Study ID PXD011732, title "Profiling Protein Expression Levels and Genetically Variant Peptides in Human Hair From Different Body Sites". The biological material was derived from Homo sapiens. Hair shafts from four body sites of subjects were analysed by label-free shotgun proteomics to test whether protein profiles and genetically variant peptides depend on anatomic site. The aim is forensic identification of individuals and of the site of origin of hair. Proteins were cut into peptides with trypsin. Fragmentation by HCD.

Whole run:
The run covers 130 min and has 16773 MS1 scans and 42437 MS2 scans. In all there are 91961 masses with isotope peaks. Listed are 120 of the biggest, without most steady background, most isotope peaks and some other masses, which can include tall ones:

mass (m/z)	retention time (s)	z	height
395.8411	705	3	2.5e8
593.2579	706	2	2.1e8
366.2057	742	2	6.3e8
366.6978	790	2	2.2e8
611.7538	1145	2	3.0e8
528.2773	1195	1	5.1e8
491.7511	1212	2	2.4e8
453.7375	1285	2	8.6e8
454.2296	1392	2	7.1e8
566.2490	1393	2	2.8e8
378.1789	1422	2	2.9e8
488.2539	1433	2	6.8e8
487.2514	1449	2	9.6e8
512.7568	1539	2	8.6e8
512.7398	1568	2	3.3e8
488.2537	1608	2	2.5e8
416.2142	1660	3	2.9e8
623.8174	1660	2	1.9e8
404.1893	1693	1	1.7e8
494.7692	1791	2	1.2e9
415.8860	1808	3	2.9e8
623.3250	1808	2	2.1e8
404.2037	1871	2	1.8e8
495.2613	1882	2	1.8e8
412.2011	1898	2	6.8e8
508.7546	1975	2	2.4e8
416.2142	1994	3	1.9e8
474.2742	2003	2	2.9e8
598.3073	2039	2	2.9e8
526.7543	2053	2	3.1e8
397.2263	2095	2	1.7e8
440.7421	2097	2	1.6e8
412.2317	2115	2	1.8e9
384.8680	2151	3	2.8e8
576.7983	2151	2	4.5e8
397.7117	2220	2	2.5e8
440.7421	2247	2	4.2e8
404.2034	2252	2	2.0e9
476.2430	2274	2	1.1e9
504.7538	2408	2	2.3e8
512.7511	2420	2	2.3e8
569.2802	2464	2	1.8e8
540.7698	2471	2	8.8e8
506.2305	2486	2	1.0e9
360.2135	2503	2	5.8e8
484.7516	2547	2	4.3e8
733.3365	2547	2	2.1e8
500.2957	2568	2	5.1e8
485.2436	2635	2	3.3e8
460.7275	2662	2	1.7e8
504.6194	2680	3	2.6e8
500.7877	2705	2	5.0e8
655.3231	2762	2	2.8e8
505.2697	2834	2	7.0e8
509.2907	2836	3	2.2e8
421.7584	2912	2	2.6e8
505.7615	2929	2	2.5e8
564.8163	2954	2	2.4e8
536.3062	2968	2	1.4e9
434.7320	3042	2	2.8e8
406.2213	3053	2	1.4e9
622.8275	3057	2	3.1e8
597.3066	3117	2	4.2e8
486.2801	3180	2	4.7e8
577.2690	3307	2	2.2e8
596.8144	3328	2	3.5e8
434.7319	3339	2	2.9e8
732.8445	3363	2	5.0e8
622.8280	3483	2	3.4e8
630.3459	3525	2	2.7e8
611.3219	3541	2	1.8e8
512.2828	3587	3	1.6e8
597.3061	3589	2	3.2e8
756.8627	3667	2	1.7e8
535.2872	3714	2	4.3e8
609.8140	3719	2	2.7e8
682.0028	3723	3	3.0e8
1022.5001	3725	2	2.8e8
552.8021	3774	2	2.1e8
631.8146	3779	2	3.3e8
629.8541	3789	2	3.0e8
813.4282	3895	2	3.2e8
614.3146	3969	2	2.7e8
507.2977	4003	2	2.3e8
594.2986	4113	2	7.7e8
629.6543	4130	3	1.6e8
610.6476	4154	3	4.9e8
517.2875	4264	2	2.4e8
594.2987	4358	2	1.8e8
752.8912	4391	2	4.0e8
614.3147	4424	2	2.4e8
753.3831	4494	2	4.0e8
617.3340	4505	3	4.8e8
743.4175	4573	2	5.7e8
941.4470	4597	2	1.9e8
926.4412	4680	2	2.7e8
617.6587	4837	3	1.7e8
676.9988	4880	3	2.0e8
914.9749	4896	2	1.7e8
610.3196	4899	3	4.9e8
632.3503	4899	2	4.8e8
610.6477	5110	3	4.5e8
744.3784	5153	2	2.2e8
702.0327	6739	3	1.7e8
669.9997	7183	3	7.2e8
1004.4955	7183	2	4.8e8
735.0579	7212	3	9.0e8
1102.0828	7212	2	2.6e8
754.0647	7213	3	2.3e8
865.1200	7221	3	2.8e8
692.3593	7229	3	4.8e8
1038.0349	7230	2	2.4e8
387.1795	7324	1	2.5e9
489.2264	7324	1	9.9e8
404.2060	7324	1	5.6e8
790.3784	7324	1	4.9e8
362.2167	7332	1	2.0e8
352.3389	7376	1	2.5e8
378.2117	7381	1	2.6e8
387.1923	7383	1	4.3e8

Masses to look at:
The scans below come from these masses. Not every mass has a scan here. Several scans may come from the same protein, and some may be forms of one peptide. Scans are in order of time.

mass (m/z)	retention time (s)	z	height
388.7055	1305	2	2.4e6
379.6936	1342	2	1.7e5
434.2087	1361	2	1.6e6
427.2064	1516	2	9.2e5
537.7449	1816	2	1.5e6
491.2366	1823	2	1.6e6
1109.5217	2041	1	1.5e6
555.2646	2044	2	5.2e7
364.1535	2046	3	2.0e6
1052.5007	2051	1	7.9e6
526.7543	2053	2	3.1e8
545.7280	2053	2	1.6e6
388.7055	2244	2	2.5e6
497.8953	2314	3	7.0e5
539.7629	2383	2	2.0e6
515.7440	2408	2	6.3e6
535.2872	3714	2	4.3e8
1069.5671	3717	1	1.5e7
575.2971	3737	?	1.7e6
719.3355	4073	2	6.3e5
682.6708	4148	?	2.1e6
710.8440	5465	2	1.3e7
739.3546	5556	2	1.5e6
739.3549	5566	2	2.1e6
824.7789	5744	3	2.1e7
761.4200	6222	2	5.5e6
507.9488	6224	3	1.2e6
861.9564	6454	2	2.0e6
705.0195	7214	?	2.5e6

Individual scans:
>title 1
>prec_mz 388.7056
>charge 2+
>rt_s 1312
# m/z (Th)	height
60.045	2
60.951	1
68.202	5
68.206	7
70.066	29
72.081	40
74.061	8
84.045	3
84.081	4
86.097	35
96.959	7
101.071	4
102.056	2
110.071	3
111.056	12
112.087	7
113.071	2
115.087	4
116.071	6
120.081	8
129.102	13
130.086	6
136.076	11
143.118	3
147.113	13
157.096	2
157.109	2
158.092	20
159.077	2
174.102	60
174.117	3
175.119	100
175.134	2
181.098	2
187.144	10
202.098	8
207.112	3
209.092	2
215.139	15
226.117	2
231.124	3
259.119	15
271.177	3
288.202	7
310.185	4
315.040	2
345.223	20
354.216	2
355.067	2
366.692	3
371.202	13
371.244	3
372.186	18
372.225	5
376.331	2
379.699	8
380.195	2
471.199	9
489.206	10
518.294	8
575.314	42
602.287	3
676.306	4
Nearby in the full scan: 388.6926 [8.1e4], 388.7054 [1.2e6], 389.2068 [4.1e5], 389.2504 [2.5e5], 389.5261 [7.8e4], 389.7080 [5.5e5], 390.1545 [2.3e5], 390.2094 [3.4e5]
Assignment: (+26)-GGFGSGIR
Match probability: 0.85
From: Small ribosomal subunit protein uS5 (RPS2, P15880)
Peaks accounted for: {"imm. S": 60.045, "b1": 84.045, "imm. L/I": 86.097, "imm. R-NH3": 112.087, "a2": 113.071, "imm. F": 120.081, "y1-H2O": 157.109, "y1-NH3": 158.092, "y1": 175.119, "y2-NH3": 271.177, "y2": 288.202, "y3": 345.223, "prec-H2O²⁺": 379.699, "prec-NH3²⁺": 380.195, "b6-H2O": 471.199, "b6": 489.206, "b7": 602.287}

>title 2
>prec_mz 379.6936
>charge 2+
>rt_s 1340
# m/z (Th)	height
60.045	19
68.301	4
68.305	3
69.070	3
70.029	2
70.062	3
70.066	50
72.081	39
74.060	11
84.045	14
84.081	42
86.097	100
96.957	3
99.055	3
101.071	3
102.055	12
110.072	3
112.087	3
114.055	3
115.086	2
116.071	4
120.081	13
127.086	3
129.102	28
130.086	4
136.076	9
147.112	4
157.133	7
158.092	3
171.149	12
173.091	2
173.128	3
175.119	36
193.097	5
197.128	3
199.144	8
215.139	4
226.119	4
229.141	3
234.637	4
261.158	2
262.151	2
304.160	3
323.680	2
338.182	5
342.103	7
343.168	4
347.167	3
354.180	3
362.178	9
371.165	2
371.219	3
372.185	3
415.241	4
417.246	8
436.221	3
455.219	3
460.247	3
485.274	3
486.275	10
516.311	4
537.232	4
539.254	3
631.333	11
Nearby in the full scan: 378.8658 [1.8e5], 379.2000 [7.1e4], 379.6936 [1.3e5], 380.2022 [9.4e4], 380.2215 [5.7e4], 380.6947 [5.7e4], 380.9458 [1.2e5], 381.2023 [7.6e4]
Assignment: no confident match

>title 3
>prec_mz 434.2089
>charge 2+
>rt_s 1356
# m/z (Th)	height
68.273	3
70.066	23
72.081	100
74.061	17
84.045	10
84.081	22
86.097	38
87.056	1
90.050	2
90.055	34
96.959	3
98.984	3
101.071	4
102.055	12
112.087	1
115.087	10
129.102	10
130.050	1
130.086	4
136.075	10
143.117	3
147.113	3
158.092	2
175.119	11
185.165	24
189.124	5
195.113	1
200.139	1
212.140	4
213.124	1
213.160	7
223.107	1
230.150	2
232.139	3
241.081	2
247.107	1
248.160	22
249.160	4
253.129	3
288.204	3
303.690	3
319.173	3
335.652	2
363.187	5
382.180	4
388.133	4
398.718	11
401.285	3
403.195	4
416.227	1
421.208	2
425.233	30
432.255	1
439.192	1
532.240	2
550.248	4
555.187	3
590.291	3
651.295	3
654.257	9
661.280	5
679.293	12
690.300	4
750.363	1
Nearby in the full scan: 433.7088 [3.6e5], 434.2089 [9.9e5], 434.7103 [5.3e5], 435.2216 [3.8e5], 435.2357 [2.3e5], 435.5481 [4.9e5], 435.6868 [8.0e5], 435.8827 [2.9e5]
Assignment: KYEEEVA
Match probability: 0.90
From: Keratin, type II cuticular Hb3 (KRT83, P78385) (or a close relative)
Peaks accounted for: {"imm. V": 72.081, "imm. E-H2O": 84.045, "imm. K-NH3": 84.081, "y1": 90.055, "imm. E": 102.055, "imm. Y": 136.075, "y2": 189.124, "int. EEE": 388.133, "b3-H2O": 403.195, "b3": 421.208, "b4-H2O": 532.240, "b4": 550.248, "a5": 651.295, "b5-H2O": 661.280, "b5": 679.293}

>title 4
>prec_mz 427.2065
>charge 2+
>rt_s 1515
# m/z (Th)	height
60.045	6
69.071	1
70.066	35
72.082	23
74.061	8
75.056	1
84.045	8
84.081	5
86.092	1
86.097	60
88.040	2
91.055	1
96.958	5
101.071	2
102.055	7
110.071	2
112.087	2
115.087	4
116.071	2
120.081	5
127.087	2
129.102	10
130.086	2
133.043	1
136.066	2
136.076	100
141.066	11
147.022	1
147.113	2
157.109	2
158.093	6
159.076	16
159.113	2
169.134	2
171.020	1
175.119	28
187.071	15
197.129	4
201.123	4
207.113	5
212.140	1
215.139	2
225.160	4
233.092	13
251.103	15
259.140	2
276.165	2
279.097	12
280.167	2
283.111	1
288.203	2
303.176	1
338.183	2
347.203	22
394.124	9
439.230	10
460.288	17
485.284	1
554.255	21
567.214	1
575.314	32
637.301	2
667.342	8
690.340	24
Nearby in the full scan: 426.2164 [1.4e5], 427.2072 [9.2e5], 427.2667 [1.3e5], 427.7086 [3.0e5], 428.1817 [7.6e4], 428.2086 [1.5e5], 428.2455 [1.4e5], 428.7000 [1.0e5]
Assignment: YDDIATR
Match probability: 0.99
From: Keratin, type II cuticular Hb3 (KRT83, P78385) (or a close relative)
Peaks accounted for: {"imm. T": 74.061, "imm. L/I": 86.097, "imm. D": 88.040, "imm. R-NH3": 112.087, "imm. Y": 136.076, "y1-H2O": 157.109, "y1-NH3": 158.093, "y1": 175.119, "a2": 251.103, "y2-NH3": 259.140, "y2": 276.165, "b2": 279.097, "y3": 347.203, "b3": 394.124, "y4": 460.288, "y5": 575.314, "y6": 690.340}

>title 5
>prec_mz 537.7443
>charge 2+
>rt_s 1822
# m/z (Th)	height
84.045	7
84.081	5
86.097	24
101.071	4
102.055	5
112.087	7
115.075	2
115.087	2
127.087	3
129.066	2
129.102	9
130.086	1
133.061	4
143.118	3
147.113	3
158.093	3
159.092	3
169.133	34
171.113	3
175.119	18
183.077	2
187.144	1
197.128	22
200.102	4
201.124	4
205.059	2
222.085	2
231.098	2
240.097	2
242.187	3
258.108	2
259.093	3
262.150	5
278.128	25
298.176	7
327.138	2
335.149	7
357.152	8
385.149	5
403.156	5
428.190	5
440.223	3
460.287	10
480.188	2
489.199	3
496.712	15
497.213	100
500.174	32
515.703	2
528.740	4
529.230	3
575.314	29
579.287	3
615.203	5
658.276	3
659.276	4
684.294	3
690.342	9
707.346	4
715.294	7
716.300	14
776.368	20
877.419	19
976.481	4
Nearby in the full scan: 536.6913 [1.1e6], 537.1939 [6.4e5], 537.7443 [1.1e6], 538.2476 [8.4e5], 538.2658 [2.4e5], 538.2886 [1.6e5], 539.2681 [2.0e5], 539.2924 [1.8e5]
Assignment: none found

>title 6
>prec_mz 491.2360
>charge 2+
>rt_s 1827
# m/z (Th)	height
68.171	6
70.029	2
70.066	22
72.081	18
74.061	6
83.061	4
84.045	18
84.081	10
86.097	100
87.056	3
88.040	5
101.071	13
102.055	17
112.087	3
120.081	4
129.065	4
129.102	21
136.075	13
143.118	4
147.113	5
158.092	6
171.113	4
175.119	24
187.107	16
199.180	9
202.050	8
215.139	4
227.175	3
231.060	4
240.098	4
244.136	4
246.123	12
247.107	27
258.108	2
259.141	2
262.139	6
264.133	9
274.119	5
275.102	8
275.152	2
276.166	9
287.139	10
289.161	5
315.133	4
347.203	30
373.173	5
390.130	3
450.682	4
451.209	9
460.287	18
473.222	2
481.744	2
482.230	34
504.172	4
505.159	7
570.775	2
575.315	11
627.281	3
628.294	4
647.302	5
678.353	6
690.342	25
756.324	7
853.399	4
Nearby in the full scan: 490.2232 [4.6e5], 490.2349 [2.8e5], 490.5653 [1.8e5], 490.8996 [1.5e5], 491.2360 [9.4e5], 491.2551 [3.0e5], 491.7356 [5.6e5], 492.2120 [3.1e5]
Compared with scan 4, this peptide measures about 128.06 Da heavier. The peaks in common include scan 4's y1, y2, y3, y4, y5 and y6.
Assignment: QYDDIATR
Match probability: 0.99
From: Keratin, type II cuticular Hb3 (KRT83, P78385) (or a close relative)
Peaks accounted for: {"imm. T": 74.061, "imm. Q-NH3": 84.045, "imm. L/I": 86.097, "imm. D": 88.040, "a1": 101.071, "imm. R-NH3": 112.087, "imm. Y": 136.075, "y1-NH3": 158.092, "y1": 175.119, "int. DD": 231.060, "y2-NH3": 259.141, "a2": 264.133, "b2-H2O": 274.119, "b2-NH3": 275.102, "y2": 276.166, "y3": 347.203, "b3-NH3": 390.130, "y4": 460.287, "prec-H2O²⁺": 482.230, "b4-H2O": 504.172, "b4-NH3": 505.159, "y5": 575.315, "y6": 690.342, "y7": 853.399}

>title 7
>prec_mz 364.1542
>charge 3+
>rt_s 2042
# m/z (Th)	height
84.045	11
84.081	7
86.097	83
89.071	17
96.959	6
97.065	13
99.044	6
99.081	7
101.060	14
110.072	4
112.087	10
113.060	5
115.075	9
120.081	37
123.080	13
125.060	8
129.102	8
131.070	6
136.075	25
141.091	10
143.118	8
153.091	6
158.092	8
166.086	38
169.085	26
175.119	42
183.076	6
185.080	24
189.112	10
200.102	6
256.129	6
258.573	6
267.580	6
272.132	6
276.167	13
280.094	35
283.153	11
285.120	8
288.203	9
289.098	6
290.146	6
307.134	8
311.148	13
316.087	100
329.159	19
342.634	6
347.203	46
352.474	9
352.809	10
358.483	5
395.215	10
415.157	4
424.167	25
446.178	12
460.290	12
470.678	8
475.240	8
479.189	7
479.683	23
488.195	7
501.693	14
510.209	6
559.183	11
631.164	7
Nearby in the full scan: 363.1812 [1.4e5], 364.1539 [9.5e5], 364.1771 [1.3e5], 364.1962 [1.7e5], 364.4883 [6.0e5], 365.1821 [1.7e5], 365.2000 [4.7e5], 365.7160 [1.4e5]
Compared with scan 6, the neutral mass is about 108.98 Da heavier. Recurring here: scan 6's y1, y2, y3 and y4.
Assignment: AQYDDIATR + a calcium ion in place of two protons (+37.947 Da) (site open)
Match probability: 0.90
From: Keratin, type II cuticular Hb3 (KRT83, P78385) (or a close relative)
Peaks accounted for: {"imm. Q-NH3": 84.045, "imm. L/I": 86.097, "imm. R-NH3": 112.087, "imm. Y": 136.075, "y1-NH3": 158.092, "y1": 175.119, "b2-NH3": 183.076, "b2": 200.102, "y2": 276.167, "y5²⁺": 307.134, "y3": 347.203, "y7²⁺": 446.178, "y4": 460.290, "y8-NH3²⁺": 501.693, "y8²⁺": 510.209, "b5": 631.164}

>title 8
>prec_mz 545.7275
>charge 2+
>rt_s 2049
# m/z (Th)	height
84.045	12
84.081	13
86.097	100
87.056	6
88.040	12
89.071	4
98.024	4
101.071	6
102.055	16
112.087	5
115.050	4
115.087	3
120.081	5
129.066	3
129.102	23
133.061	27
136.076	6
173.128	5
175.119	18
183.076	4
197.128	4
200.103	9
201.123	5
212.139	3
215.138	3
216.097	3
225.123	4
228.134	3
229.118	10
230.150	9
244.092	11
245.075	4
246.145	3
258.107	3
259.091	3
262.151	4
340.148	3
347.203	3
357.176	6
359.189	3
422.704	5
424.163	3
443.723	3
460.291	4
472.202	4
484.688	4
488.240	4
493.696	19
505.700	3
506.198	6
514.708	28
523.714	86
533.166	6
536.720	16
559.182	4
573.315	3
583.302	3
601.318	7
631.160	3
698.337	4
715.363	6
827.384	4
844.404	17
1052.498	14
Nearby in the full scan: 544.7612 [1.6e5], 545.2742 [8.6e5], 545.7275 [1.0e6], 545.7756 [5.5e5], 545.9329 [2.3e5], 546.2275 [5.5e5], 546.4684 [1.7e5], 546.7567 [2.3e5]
Assignment: AQYDDIATR, carrying a calcium ion in place of two protons (+37.947 Da) at an undetermined site
Match probability: 0.30
From: Keratin, type II cuticular Hb3 (KRT83, P78385) (or a close relative), if the peptide is right
Peaks accounted for: {"imm. Q-NH3": 84.045, "imm. L/I": 86.097, "imm. D": 88.040, "imm. Q": 101.071, "imm. R-NH3": 112.087, "imm. Y": 136.076, "y1": 175.119, "b2-NH3": 183.076, "b2": 200.103, "y3": 347.203, "y4": 460.291, "prec-H2O²⁺": 536.720, "b5": 631.160}

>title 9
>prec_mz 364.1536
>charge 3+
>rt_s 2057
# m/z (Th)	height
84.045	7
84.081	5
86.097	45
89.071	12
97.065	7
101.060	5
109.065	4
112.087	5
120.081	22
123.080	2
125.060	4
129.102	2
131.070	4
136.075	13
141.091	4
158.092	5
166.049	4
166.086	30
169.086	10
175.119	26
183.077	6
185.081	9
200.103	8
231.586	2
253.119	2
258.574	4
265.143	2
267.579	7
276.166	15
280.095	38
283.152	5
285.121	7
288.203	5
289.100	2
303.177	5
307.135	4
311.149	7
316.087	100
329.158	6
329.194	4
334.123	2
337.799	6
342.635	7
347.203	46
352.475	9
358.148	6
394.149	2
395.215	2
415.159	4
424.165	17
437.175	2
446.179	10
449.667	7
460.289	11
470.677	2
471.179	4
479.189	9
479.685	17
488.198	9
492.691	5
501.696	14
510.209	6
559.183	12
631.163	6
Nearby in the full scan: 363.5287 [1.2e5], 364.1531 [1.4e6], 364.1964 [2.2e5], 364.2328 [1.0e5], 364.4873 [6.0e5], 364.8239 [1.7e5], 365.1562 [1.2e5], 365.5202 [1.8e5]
The same precursor as scan 7 and at about the same time. Recurring here: that scan's b5, y1, y2, y3, y4, y5²⁺, y7²⁺ and y8²⁺.
Assignment: AQYDDIATR with a calcium ion in place of two protons (+37.947 Da) (unlocalised)
Match probability: 0.90
From: Keratin, type II cuticular Hb3 (KRT83, P78385) (or a close relative)
Peaks accounted for: {"imm. Q-NH3": 84.045, "imm. L/I": 86.097, "imm. R-NH3": 112.087, "imm. Y": 136.075, "y1-NH3": 158.092, "y1": 175.119, "b2-NH3": 183.077, "b2": 200.103, "y2": 276.166, "y5²⁺": 307.135, "y3-H2O": 329.194, "y3": 347.203, "prec-H2O³⁺": 358.148, "y7-H2O²⁺": 437.175, "y7²⁺": 446.179, "y4": 460.289, "y8-NH3²⁺": 501.696, "y8²⁺": 510.209, "b5": 631.163}

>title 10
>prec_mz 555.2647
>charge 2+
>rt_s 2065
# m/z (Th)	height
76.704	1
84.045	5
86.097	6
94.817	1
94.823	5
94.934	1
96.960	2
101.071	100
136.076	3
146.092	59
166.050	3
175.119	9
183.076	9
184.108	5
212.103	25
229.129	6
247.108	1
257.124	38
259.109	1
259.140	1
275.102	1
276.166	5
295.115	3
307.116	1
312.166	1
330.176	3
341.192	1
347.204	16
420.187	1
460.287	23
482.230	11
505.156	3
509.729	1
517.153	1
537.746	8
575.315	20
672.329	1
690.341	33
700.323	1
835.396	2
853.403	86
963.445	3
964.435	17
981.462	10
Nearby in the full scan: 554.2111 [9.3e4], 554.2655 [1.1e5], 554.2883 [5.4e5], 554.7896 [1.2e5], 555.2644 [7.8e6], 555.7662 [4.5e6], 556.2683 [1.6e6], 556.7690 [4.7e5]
Relative to scan 7, this peptide measures about 19.07 Da heavier. Shared peaks include that scan's y1, y2, y3 and y4.
Assignment: (cam)-AQYDDIATR
Match probability: 0.85
From: Keratin, type II cuticular Hb3 (KRT83, P78385) (or a close relative)
Peaks accounted for: {"imm. Q-NH3": 84.045, "imm. L/I": 86.097, "a1": 101.071, "imm. Y": 136.076, "y1": 175.119, "a2": 229.129, "b2": 257.124, "y2-NH3": 259.140, "y2": 276.166, "y3-NH3": 330.176, "y3": 347.204, "b3": 420.187, "y4": 460.287, "y8-H2O²⁺": 482.230, "y5": 575.315, "y6-H2O": 672.329, "y6": 690.341, "y7-H2O": 835.396, "y7": 853.403, "y8-H2O": 963.445, "y8-NH3": 964.435, "y8": 981.462}

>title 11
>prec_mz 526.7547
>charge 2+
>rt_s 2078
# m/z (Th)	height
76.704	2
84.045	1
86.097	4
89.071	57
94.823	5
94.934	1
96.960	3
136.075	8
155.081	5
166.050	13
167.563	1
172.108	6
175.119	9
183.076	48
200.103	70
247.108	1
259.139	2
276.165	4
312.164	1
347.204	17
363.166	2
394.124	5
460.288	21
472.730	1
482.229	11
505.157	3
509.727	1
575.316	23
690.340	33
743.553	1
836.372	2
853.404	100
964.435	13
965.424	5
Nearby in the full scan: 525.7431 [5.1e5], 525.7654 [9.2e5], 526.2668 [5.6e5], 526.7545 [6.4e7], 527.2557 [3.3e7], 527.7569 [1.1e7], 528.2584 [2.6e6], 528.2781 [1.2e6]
Compared with scan 10, the neutral mass is about 57.02 Da lighter. The peaks in common include scan 10's y1, y2, y3, y4, y5, y6 and y7. Shifted by that mass: that scan's b2 to 200.103, b3 to 363.166.
Assignment: AQYDDIATR
Match probability: 0.99
From: Keratin, type II cuticular Hb3 (KRT83, P78385) (or a close relative)
Peaks accounted for: {"imm. Q-NH3": 84.045, "imm. L/I": 86.097, "imm. Y": 136.075, "a2": 172.108, "y1": 175.119, "b2-NH3": 183.076, "b2": 200.103, "y2-NH3": 259.139, "y2": 276.165, "y3": 347.204, "b3": 363.166, "int. YDD": 394.124, "y4": 460.288, "y8-H2O²⁺": 482.229, "y5": 575.316, "y6": 690.340, "y7-NH3": 836.372, "y7": 853.404, "y8-NH3": 964.435}

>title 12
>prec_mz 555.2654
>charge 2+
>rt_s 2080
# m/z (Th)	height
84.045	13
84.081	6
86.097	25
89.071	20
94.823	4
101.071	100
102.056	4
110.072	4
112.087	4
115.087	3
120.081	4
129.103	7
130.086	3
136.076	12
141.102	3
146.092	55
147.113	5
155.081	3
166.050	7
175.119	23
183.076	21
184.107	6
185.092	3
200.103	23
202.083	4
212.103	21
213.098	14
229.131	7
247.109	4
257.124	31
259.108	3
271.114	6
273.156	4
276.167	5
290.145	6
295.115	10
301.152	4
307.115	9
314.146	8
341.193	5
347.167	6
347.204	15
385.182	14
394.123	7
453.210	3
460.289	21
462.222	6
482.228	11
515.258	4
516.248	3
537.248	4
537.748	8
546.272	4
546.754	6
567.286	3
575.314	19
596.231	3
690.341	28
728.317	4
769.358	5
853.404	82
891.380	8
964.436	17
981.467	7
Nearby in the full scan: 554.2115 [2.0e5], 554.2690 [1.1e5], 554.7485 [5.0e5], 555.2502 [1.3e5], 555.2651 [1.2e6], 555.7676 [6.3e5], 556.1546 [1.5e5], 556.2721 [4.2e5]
Same precursor as scan 10 and at about the same time. The peaks in common include scan 10's y1, y2, y3, y4, y5, y6, y7 and y8.
Assignment: (cam)-AQYDDIATR
Match probability: 0.90
From: Keratin, type II cuticular Hb3 (KRT83, P78385) (or a close relative)
Peaks accounted for: {"imm. Q-NH3": 84.045, "imm. L/I": 86.097, "a1": 101.071, "imm. R-NH3": 112.087, "imm. Y": 136.076, "y1": 175.119, "a2": 229.131, "b2": 257.124, "y2": 276.167, "y3": 347.204, "int. YDD": 394.123, "y4": 460.289, "y8-H2O²⁺": 482.228, "prec-NH3²⁺": 546.754, "y5": 575.314, "y6": 690.341, "y7": 853.404, "y8-NH3": 964.436, "y8": 981.467}

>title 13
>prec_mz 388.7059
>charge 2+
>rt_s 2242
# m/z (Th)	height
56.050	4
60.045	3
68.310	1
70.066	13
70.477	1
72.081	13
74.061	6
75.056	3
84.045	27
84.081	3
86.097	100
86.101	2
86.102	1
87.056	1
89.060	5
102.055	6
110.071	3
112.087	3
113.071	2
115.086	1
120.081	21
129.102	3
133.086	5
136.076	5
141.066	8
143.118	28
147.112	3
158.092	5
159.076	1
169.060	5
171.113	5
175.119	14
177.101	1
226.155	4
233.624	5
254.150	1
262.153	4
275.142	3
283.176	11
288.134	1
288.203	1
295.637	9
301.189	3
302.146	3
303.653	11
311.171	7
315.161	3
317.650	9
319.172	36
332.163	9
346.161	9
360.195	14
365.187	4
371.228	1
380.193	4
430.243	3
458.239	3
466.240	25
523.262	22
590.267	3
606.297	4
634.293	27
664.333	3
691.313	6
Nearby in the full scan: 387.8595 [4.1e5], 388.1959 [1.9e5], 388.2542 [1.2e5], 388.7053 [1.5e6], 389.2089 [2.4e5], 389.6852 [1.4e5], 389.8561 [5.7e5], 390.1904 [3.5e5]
Assignment: (+26)-GGFGSGIR
Match probability: 0.30
From: Small ribosomal subunit protein uS5 (RPS2, P15880), if the peptide is right
Peaks accounted for: {"a1": 56.050, "imm. S": 60.045, "b1": 84.045, "imm. L/I": 86.097, "imm. R-NH3": 112.087, "a2": 113.071, "imm. F": 120.081, "b2": 141.066, "y1-NH3": 158.092, "y1": 175.119, "b3": 288.134, "y2": 288.203, "prec-NH3²⁺": 380.193}

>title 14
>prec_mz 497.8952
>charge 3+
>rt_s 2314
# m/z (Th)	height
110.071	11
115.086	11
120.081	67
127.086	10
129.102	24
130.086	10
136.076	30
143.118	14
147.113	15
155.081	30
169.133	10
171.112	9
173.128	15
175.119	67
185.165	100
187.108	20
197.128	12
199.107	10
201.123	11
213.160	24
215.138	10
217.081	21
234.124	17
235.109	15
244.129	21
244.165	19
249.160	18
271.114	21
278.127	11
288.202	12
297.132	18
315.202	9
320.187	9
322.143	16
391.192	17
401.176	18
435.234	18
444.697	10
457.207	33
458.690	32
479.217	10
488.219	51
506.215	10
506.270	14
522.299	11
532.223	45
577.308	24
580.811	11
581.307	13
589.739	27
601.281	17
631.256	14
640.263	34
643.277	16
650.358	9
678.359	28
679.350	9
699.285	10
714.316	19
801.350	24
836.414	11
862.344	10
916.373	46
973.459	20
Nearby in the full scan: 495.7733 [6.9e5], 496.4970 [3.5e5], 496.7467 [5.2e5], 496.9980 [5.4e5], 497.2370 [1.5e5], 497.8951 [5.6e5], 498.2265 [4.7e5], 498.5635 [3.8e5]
Assignment: VITN(deam)FN(deam)SAHDTDR
Match probability: 0.99
From: Protein-glutamine gamma-glutamyltransferase E (TGM3, Q08188)
Peaks accounted for: {"imm. H": 110.071, "imm. F": 120.081, "y1": 175.119, "a2": 185.165, "int. IT-H2O": 197.128, "b2": 213.160, "int. IT": 215.138, "int. TN(deam)": 217.081, "y5²⁺": 322.143, "y3": 391.192, "y7²⁺": 401.176, "y8²⁺": 458.690, "y4": 506.215, "y9²⁺": 532.223, "y10²⁺": 589.739, "y11-H2O²⁺": 631.256, "y11²⁺": 640.263, "y5": 643.277, "y6": 714.316, "y7": 801.350, "y8": 916.373}

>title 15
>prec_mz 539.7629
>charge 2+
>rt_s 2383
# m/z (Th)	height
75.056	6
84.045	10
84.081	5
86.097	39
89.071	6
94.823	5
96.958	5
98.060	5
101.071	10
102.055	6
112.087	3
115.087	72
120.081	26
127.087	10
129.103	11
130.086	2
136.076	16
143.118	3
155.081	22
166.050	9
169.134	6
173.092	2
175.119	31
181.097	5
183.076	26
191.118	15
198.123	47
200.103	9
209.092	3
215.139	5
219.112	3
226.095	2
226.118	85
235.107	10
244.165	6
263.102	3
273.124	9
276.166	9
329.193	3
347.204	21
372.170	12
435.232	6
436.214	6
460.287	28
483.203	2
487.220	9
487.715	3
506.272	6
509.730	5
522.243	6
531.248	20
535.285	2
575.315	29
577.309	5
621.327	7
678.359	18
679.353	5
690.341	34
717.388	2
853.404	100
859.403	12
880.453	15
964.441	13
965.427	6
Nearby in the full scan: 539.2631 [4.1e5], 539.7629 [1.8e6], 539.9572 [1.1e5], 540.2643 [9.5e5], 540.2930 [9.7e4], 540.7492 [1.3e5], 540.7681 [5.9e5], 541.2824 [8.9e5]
Compared with scan 11, this peptide measures about 26.02 Da heavier. Recurring here: that scan's y1, y2, y3, y4, y5, y6 and y7. Moved by the same mass: that scan's b2 to 226.118.
Assignment: (+26)-AQYDDIATR
Match probability: 0.85
From: Keratin, type II cuticular Hb3 (KRT83, P78385) (or a close relative)
Peaks accounted for: {"imm. Q-NH3": 84.045, "imm. L/I": 86.097, "b1": 98.060, "imm. Q": 101.071, "imm. R-NH3": 112.087, "imm. Y": 136.076, "int. AT-H2O": 155.081, "int. AT": 173.092, "y1": 175.119, "a2": 198.123, "b2-NH3": 209.092, "b2": 226.118, "y2": 276.166, "y3-H2O": 329.193, "y3": 347.204, "y4": 460.287, "prec-NH3²⁺": 531.248, "y5": 575.315, "y6": 690.341, "y7": 853.404, "y8-NH3": 964.441}

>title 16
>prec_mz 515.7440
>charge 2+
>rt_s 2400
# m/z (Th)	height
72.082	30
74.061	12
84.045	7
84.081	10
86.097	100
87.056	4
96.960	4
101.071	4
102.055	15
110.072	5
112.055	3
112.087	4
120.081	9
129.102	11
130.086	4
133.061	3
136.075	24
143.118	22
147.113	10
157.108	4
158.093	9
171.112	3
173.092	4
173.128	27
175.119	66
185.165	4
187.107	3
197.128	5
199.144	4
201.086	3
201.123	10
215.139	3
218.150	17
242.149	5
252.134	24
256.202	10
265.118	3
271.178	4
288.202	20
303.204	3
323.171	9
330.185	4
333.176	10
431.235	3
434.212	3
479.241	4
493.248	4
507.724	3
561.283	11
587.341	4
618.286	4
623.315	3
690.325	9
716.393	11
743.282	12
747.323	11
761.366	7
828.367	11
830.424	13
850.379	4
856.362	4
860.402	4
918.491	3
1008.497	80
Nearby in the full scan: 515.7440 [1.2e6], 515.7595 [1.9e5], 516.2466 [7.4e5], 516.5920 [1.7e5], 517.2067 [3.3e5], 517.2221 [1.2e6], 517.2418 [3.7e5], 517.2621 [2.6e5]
Assignment: YEEEVALR and a sodium ion in place of a proton (+21.982 Da), position not fixed by the fragments
Match probability: 0.90
From: Keratin, type II cuticular Hb3 (KRT83, P78385) (or a close relative)
Peaks accounted for: {"imm. V": 72.082, "imm. E-H2O": 84.045, "imm. L/I": 86.097, "imm. E": 102.055, "imm. R-NH3": 112.087, "imm. Y": 136.075, "y1-H2O": 157.108, "y1-NH3": 158.093, "y1": 175.119, "y2-NH3": 271.178, "y2": 288.202, "y7²⁺": 434.212, "y5": 587.341, "y6": 716.393, "b6": 743.282, "a7": 828.367, "y7-NH3": 850.379, "b7": 856.362}

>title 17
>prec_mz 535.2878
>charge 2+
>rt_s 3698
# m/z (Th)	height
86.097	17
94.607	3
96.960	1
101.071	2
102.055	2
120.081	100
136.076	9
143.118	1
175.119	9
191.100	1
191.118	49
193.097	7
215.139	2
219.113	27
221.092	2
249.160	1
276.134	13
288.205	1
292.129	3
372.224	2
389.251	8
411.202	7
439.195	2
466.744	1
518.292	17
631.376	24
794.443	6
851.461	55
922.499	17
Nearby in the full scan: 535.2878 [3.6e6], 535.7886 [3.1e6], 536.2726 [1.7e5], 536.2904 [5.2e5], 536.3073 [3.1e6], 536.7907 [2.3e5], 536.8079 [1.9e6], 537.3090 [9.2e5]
Assignment: FAGYIETLR
Match probability: 0.99
From: Keratin, type II cuticular Hb3 (KRT83, P78385) (or a close relative)
Peaks accounted for: {"imm. L/I": 86.097, "imm. E": 102.055, "imm. F": 120.081, "imm. Y": 136.076, "y1": 175.119, "a2": 191.118, "int. GY-CO": 193.097, "int. TL": 215.139, "b2": 219.113, "int. GY": 221.092, "b3": 276.134, "y2": 288.205, "int. AGY": 292.129, "y3-NH3": 372.224, "y3": 389.251, "a4": 411.202, "b4": 439.195, "y4": 518.292, "y5": 631.376, "y6": 794.443, "y7": 851.461, "y8": 922.499}

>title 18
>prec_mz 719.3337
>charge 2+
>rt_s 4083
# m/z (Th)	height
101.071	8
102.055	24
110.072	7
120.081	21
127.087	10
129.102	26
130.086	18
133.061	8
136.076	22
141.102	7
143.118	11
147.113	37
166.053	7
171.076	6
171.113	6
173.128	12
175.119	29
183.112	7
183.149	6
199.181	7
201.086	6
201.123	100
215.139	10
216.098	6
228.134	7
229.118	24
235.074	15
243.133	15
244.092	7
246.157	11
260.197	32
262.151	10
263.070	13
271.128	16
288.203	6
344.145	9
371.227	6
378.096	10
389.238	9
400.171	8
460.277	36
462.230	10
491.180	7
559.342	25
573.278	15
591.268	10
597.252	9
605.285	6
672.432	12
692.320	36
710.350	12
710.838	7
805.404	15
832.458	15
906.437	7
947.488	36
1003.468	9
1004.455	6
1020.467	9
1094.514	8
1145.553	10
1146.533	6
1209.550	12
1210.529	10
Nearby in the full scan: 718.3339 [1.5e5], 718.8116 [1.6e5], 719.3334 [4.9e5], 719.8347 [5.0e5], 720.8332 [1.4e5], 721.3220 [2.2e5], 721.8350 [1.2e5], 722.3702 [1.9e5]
Assignment: DLN(deam)M(ox)DC(cam)IVAEIK
Match probability: 0.99
From: Keratin, type II cuticular Hb3 (KRT83, P78385) (or a close relative)
Peaks accounted for: {"imm. E": 102.055, "y1-H2O": 129.102, "y1-NH3": 130.086, "int. VA-CO": 143.118, "y1": 147.113, "int. VA": 171.113, "int. AE": 201.086, "a2": 201.123, "int. EI-CO": 215.139, "b2": 229.118, "int. N(deam)M(ox)-CO": 235.074, "int. EI": 243.133, "y2": 260.197, "int. N(deam)M(ox)": 263.070, "b3": 344.145, "y3-H2O": 371.227, "int. N(deam)M(ox)D": 378.096, "y3": 389.238, "y4": 460.277, "b4": 491.180, "y5": 559.342, "y10-CH4SO²⁺": 573.278, "y10²⁺": 605.285, "y6": 672.432, "y7": 832.458, "y8": 947.488, "y9": 1094.514, "y10-CH4SO": 1145.553, "y10": 1209.550}

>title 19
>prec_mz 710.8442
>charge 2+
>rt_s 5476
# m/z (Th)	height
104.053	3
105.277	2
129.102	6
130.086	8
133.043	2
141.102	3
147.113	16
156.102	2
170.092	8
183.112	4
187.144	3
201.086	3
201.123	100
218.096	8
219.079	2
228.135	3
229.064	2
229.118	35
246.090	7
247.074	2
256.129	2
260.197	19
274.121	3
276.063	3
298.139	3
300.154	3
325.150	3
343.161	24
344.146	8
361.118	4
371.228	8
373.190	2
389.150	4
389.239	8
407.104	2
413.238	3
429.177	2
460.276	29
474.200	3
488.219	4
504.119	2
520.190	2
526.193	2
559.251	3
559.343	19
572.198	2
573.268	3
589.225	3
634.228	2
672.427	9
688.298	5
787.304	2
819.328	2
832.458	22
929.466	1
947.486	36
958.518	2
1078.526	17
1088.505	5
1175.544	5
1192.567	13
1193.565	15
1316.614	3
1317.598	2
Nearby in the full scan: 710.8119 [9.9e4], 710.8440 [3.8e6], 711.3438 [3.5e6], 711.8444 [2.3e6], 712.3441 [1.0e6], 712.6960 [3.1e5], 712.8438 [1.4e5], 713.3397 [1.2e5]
Against scan 18, this peptide measures about 16.98 Da lighter. Recurring here: that scan's y1, y2, y3, y4, y5, y6, y7 and y8. Moved by the same mass: scan 18's b4 to 474.200, y10 to 1192.567.
Assignment: DLNMDC(cam)IVAEIK
Match probability: 0.99
From: Keratin, type II cuticular Hb3 (KRT83, P78385) (or a close relative)
Peaks accounted for: {"imm. M": 104.053, "y1-H2O": 129.102, "y1-NH3": 130.086, "imm. C(cam)": 133.043, "y1": 147.113, "int. AE": 201.086, "a2": 201.123, "int. NM-CO": 218.096, "int. MD-CO": 219.079, "int. LN": 228.135, "b2": 229.118, "int. NM": 246.090, "int. MD": 247.074, "y2": 260.197, "int. C(cam)I": 274.121, "int. DC(cam)": 276.063, "int. VAE": 300.154, "b3-H2O": 325.150, "b3": 343.161, "int. NMD": 361.118, "y3-H2O": 371.228, "int. C(cam)IV": 373.190, "int. DC(cam)I": 389.150, "y3": 389.239, "int. MDC(cam)": 407.104, "int. IVAE": 413.238, "y4": 460.276, "b4": 474.200, "int. DC(cam)IV": 488.219, "int. MDC(cam)I": 520.190, "y5": 559.343, "b5-NH3": 572.198, "b5": 589.225, "y6": 672.427, "y7": 832.458, "y8-H2O": 929.466, "y8": 947.486, "y9": 1078.526, "y10-NH3": 1175.544, "y10": 1192.567, "y10 M+1": 1193.565}

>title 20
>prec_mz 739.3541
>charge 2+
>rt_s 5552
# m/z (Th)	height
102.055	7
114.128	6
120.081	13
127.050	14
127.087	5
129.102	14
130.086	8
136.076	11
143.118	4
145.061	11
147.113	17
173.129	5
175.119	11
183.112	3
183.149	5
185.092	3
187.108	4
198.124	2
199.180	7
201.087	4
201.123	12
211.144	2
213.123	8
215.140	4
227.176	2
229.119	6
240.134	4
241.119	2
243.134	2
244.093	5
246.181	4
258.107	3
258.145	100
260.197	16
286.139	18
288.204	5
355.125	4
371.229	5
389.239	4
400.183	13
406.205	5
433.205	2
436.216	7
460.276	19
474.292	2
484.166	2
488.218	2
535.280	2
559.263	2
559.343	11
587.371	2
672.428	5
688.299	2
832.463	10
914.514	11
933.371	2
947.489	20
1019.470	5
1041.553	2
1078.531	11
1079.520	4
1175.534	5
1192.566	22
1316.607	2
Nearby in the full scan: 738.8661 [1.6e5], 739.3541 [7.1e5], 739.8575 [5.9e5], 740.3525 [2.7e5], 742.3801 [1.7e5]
Compared with scan 19, the neutral mass is about 57.02 Da heavier. Recurring here: that scan's y3, y4, y5, y6, y7, y8, y9 and y10. Moved by the same mass: scan 19's b2 to 286.139, b3 to 400.183.
Assignment: (cam)-DLNMDC(cam)IVAEIK
Match probability: 0.55
Other contenders: D(cam)LNMDC(cam)IVAEIK (prob. 0.15)
From: Keratin, type II cuticular Hb3 (KRT83, P78385) (or a close relative), if the peptide is right
Peaks accounted for, assuming the first: {"imm. E": 102.055, "y1-H2O": 129.102, "y1-NH3": 130.086, "a1": 145.061, "y1": 147.113, "int. AE": 201.087, "int. EI-CO": 215.140, "int. EI": 243.134, "a2": 258.145, "y2": 260.197, "b2": 286.139, "y3-H2O": 371.229, "y3": 389.239, "b3": 400.183, "y4": 460.276, "int. DC(cam)IV": 488.218, "y5": 559.343, "y6": 672.428, "y7": 832.463, "y8": 947.489, "y9": 1078.531, "y10-NH3": 1175.534, "y10": 1192.566}

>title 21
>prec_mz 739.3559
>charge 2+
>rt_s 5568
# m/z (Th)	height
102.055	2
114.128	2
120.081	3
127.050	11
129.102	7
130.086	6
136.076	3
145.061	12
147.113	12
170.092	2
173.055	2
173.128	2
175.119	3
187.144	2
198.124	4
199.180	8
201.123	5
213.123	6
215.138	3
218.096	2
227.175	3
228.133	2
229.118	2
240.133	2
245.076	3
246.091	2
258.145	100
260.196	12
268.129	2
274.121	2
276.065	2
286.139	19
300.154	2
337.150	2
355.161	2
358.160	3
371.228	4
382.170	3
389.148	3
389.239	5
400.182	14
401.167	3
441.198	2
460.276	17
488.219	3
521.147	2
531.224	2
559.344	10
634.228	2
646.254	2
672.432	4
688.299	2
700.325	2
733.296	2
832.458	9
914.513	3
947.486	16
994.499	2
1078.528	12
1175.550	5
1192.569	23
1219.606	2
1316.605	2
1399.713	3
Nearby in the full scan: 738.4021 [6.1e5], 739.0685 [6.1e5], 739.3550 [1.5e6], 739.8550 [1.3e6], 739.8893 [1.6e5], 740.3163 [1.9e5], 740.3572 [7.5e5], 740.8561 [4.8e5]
Relative to scan 19, this peptide measures about 57.02 Da heavier. Recurring here: that scan's y3, y4, y5, y6, y7, y8, y9 and y10. Shifted by that mass: scan 19's b2 to 286.139, b3 to 400.182, b4 to 531.224, b5 to 646.254.
Assignment: (cam)-DLNMDC(cam)IVAEIK
Match probability: 0.55
Other contenders: D(cam)LNMDC(cam)IVAEIK (prob. 0.35)
From: Keratin, type II cuticular Hb3 (KRT83, P78385) (or a close relative)
Peaks accounted for, assuming the first: {"imm. E": 102.055, "y1-H2O": 129.102, "y1-NH3": 130.086, "a1": 145.061, "y1": 147.113, "b1": 173.055, "int. NM-CO": 218.096, "int. LN": 228.133, "int. NM": 246.091, "a2": 258.145, "y2": 260.196, "b2-H2O": 268.129, "int. C(cam)I": 274.121, "int. DC(cam)": 276.065, "b2": 286.139, "int. VAE": 300.154, "y3-H2O": 371.228, "b3-H2O": 382.170, "int. DC(cam)I": 389.148, "y3": 389.239, "b3": 400.182, "y4": 460.276, "int. DC(cam)IV": 488.219, "int. NMDC(cam)": 521.147, "b4": 531.224, "y5": 559.344, "b5": 646.254, "y6": 672.432, "y7": 832.458, "y8": 947.486, "y9": 1078.528, "y10-NH3": 1175.550, "y10": 1192.569}

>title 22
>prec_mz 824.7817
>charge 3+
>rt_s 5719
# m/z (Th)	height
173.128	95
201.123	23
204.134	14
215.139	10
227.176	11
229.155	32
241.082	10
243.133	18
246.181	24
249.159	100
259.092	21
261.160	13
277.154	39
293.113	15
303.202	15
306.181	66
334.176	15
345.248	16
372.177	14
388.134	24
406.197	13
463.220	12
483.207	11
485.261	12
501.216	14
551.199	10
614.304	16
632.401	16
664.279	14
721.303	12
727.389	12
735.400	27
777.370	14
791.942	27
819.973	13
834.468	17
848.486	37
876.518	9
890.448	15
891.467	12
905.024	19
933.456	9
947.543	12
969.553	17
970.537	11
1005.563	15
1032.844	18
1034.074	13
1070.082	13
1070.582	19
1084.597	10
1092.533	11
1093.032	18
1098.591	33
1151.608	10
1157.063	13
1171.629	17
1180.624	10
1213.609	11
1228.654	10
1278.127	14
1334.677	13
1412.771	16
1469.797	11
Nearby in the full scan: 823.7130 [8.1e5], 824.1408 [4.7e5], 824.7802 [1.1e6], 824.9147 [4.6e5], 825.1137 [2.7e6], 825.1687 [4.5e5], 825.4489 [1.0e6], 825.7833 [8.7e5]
Assignment: LYEEEIR(me)ILQSHISDTSVVVK
Match probability: 0.60
Other contenders: LYEEEIIR(me)LQSHISDTSVVVK (prob. 0.10)
From: Keratin, type II cuticular Hb3 (KRT83, P78385) (or a close relative), if the peptide is right
Peaks accounted for, assuming the first: {"y3²⁺": 173.128, "int. IS": 201.123, "int. EI-CO": 215.139, "int. IL": 227.176, "y2-NH3": 229.155, "int. EE-H2O": 241.082, "int. EI": 243.133, "y2": 246.181, "a2": 249.159, "int. EE": 259.092, "b2": 277.154, "int. YE": 293.113, "y3": 345.248, "int. EEI": 372.177, "int. EEE": 388.134, "b3": 406.197, "int. EEEI": 501.216, "int. YEEE": 551.199, "y6": 632.401, "b5": 664.279, "b6": 777.370, "y15²⁺": 848.486, "y16²⁺": 905.024, "y9": 947.543, "y17²⁺": 969.553, "y18²⁺": 1034.074, "y10": 1084.597, "y19²⁺": 1098.591, "y11": 1171.629, "y13": 1412.771}

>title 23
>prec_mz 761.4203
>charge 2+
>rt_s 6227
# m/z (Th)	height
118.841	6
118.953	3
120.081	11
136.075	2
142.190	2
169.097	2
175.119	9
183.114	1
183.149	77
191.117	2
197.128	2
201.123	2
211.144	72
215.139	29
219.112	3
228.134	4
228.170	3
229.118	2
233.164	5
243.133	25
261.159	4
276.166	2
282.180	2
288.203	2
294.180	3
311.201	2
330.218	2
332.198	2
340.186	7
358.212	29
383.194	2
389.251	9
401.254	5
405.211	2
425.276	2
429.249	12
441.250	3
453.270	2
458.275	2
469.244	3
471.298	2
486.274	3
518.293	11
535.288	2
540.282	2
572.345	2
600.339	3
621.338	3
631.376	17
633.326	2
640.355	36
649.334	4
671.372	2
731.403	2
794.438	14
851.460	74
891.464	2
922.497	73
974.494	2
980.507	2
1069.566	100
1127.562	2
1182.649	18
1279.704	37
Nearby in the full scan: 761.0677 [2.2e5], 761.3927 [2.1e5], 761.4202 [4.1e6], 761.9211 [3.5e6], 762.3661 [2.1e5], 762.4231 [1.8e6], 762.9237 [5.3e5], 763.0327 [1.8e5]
Compared with scan 17, the neutral mass is about 452.27 Da heavier. Recurring here: that scan's y1, y2, y3, y4, y5, y6, y7 and y8. Moved by the same mass: that scan's b2 to 671.372 (b6 here), b4 to 891.464 (b8 here).
Assignment: LEPLFAGYIETLR
Match probability: 0.99
From: Keratin, type II cuticular Hb3 (KRT83, P78385) (or a close relative)
Peaks accounted for: {"imm. F": 120.081, "imm. Y": 136.075, "y1": 175.119, "int. PL-CO": 183.149, "int. FA-CO": 191.117, "int. PL": 211.144, "a2": 215.139, "int. FA": 219.112, "int. LF-CO": 233.164, "b2": 243.133, "int. LF": 261.159, "y2": 288.203, "int. LFA": 332.198, "b3": 340.186, "int. PLF": 358.212, "y3": 389.251, "int. AGYI": 405.211, "a4": 425.276, "int. PLFA": 429.249, "b4": 453.270, "int. PLFAG": 486.274, "y4": 518.293, "y9²⁺": 535.288, "a5": 572.345, "b5": 600.339, "y5": 631.376, "y11²⁺": 640.355, "int. PLFAGY": 649.334, "b6": 671.372, "y6": 794.438, "y7": 851.460, "b8": 891.464, "y8": 922.497, "y9": 1069.566, "y10": 1182.649, "y11": 1279.704}

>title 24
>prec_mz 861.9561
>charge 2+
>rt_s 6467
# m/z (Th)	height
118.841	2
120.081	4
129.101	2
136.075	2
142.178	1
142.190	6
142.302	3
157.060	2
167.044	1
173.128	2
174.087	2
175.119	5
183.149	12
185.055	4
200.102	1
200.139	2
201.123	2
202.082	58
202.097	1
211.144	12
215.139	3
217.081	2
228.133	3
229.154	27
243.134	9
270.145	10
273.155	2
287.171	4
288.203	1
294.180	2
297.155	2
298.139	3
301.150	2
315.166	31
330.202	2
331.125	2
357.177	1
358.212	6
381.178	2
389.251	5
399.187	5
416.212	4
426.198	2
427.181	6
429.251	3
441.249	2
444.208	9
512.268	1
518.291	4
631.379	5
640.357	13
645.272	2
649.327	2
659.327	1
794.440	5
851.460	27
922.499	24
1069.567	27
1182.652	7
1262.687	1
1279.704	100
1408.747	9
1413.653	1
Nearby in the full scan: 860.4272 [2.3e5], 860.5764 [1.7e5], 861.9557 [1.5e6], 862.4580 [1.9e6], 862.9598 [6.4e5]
Relative to scan 23, this peptide measures about 201.07 Da heavier. Recurring here: that scan's y5, y6, y7, y8, y9, y10, y11 and y11²⁺. Shifted by that mass: scan 23's b2 to 444.208 (b4 here).
Assignment: SNLEPLFAGYIETLR
Match probability: 0.99
From: Keratin, type II cuticular Hb3 (KRT83, P78385) (or a close relative)
Peaks accounted for: {"imm. F": 120.081, "imm. Y": 136.075, "a2": 174.087, "y1": 175.119, "int. PL-CO": 183.149, "b2-NH3": 185.055, "int. NL-CO": 200.139, "b2": 202.082, "int. PL": 211.144, "int. TL": 215.139, "int. NL": 228.133, "int. LE": 243.134, "a3": 287.171, "y2": 288.203, "b3-H2O": 297.155, "b3-NH3": 298.139, "b3": 315.166, "int. NLE": 357.177, "int. PLF": 358.212, "y3": 389.251, "a4": 416.212, "b4-H2O": 426.198, "b4-NH3": 427.181, "int. PLFA": 429.251, "b4": 444.208, "y4": 518.291, "y5": 631.379, "y11²⁺": 640.357, "y6": 794.440, "y7": 851.460, "y8": 922.499, "y9": 1069.567, "y10": 1182.652, "y11-NH3": 1262.687, "y11": 1279.704, "y12": 1408.747}

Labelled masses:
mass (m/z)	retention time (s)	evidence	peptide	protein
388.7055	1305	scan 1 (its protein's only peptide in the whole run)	(+26)-GGFGSGIR	RPS2 (rests on one peptide)
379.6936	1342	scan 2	unassigned	-
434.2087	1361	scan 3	KYEEEVA	KRT83 (or a close relative)
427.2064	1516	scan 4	YDDIATR	KRT83 (or a close relative)
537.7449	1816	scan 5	unassigned	-
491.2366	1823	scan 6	QYDDIATR	KRT83 (or a close relative)
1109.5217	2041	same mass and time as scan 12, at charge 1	(cam)-AQYDDIATR	KRT83 (or a close relative)
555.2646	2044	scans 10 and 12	(cam)-AQYDDIATR	KRT83 (or a close relative)
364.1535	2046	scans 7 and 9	AQYDDIATR and a calcium ion in place of two protons (+37.947 Da), position not fixed by the fragments	KRT83 (or a close relative)
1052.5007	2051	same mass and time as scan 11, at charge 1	AQYDDIATR	KRT83 (or a close relative)
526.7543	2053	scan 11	AQYDDIATR	KRT83 (or a close relative)
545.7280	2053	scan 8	AQYDDIATR + a calcium ion in place of two protons (+37.947 Da) (site open) (only a guess)	KRT83 (or a close relative), if the peptide is right
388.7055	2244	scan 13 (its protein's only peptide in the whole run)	(+26)-GGFGSGIR (only a guess)	RPS2, if the peptide is right (rests on one peptide)
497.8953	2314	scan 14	VITN(deam)FN(deam)SAHDTDR	TGM3
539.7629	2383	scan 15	(+26)-AQYDDIATR	KRT83 (or a close relative)
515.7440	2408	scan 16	YEEEVALR and a sodium ion in place of a proton (+21.982 Da), position not fixed by the fragments	KRT83 (or a close relative)
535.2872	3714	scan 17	FAGYIETLR	KRT83 (or a close relative)
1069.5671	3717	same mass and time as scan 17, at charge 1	FAGYIETLR	KRT83 (or a close relative)
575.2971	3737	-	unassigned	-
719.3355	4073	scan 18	DLN(deam)M(ox)DC(cam)IVAEIK	KRT83 (or a close relative)
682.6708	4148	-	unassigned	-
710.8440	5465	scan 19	DLNMDC(cam)IVAEIK	KRT83 (or a close relative)
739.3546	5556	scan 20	(cam)-DLNMDC(cam)IVAEIK (uncertain)	KRT83 (or a close relative), if the peptide is right
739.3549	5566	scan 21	(cam)-DLNMDC(cam)IVAEIK (site uncertain)	KRT83 (or a close relative)
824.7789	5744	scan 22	LYEEEIR(me)ILQSHISDTSVVVK (uncertain)	KRT83 (or a close relative), if the peptide is right
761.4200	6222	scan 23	LEPLFAGYIETLR	KRT83 (or a close relative)
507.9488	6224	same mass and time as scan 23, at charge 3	LEPLFAGYIETLR	KRT83 (or a close relative)
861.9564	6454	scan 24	SNLEPLFAGYIETLR	KRT83 (or a close relative)
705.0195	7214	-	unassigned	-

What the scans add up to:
- Scans 3, 4, 6, 7, 9, 10, 11, 12, 15, 16, 17, 18, 19, 21, 23 and 24: 9 peptides of Keratin, type II cuticular Hb3 (KRT83, P78385). These scans cover residues 154-168, 198-206 and 273-293 of its 493 residues. 5 of the peptides could also come from a close relative. Scans 8, 20 and 22 may belong here too.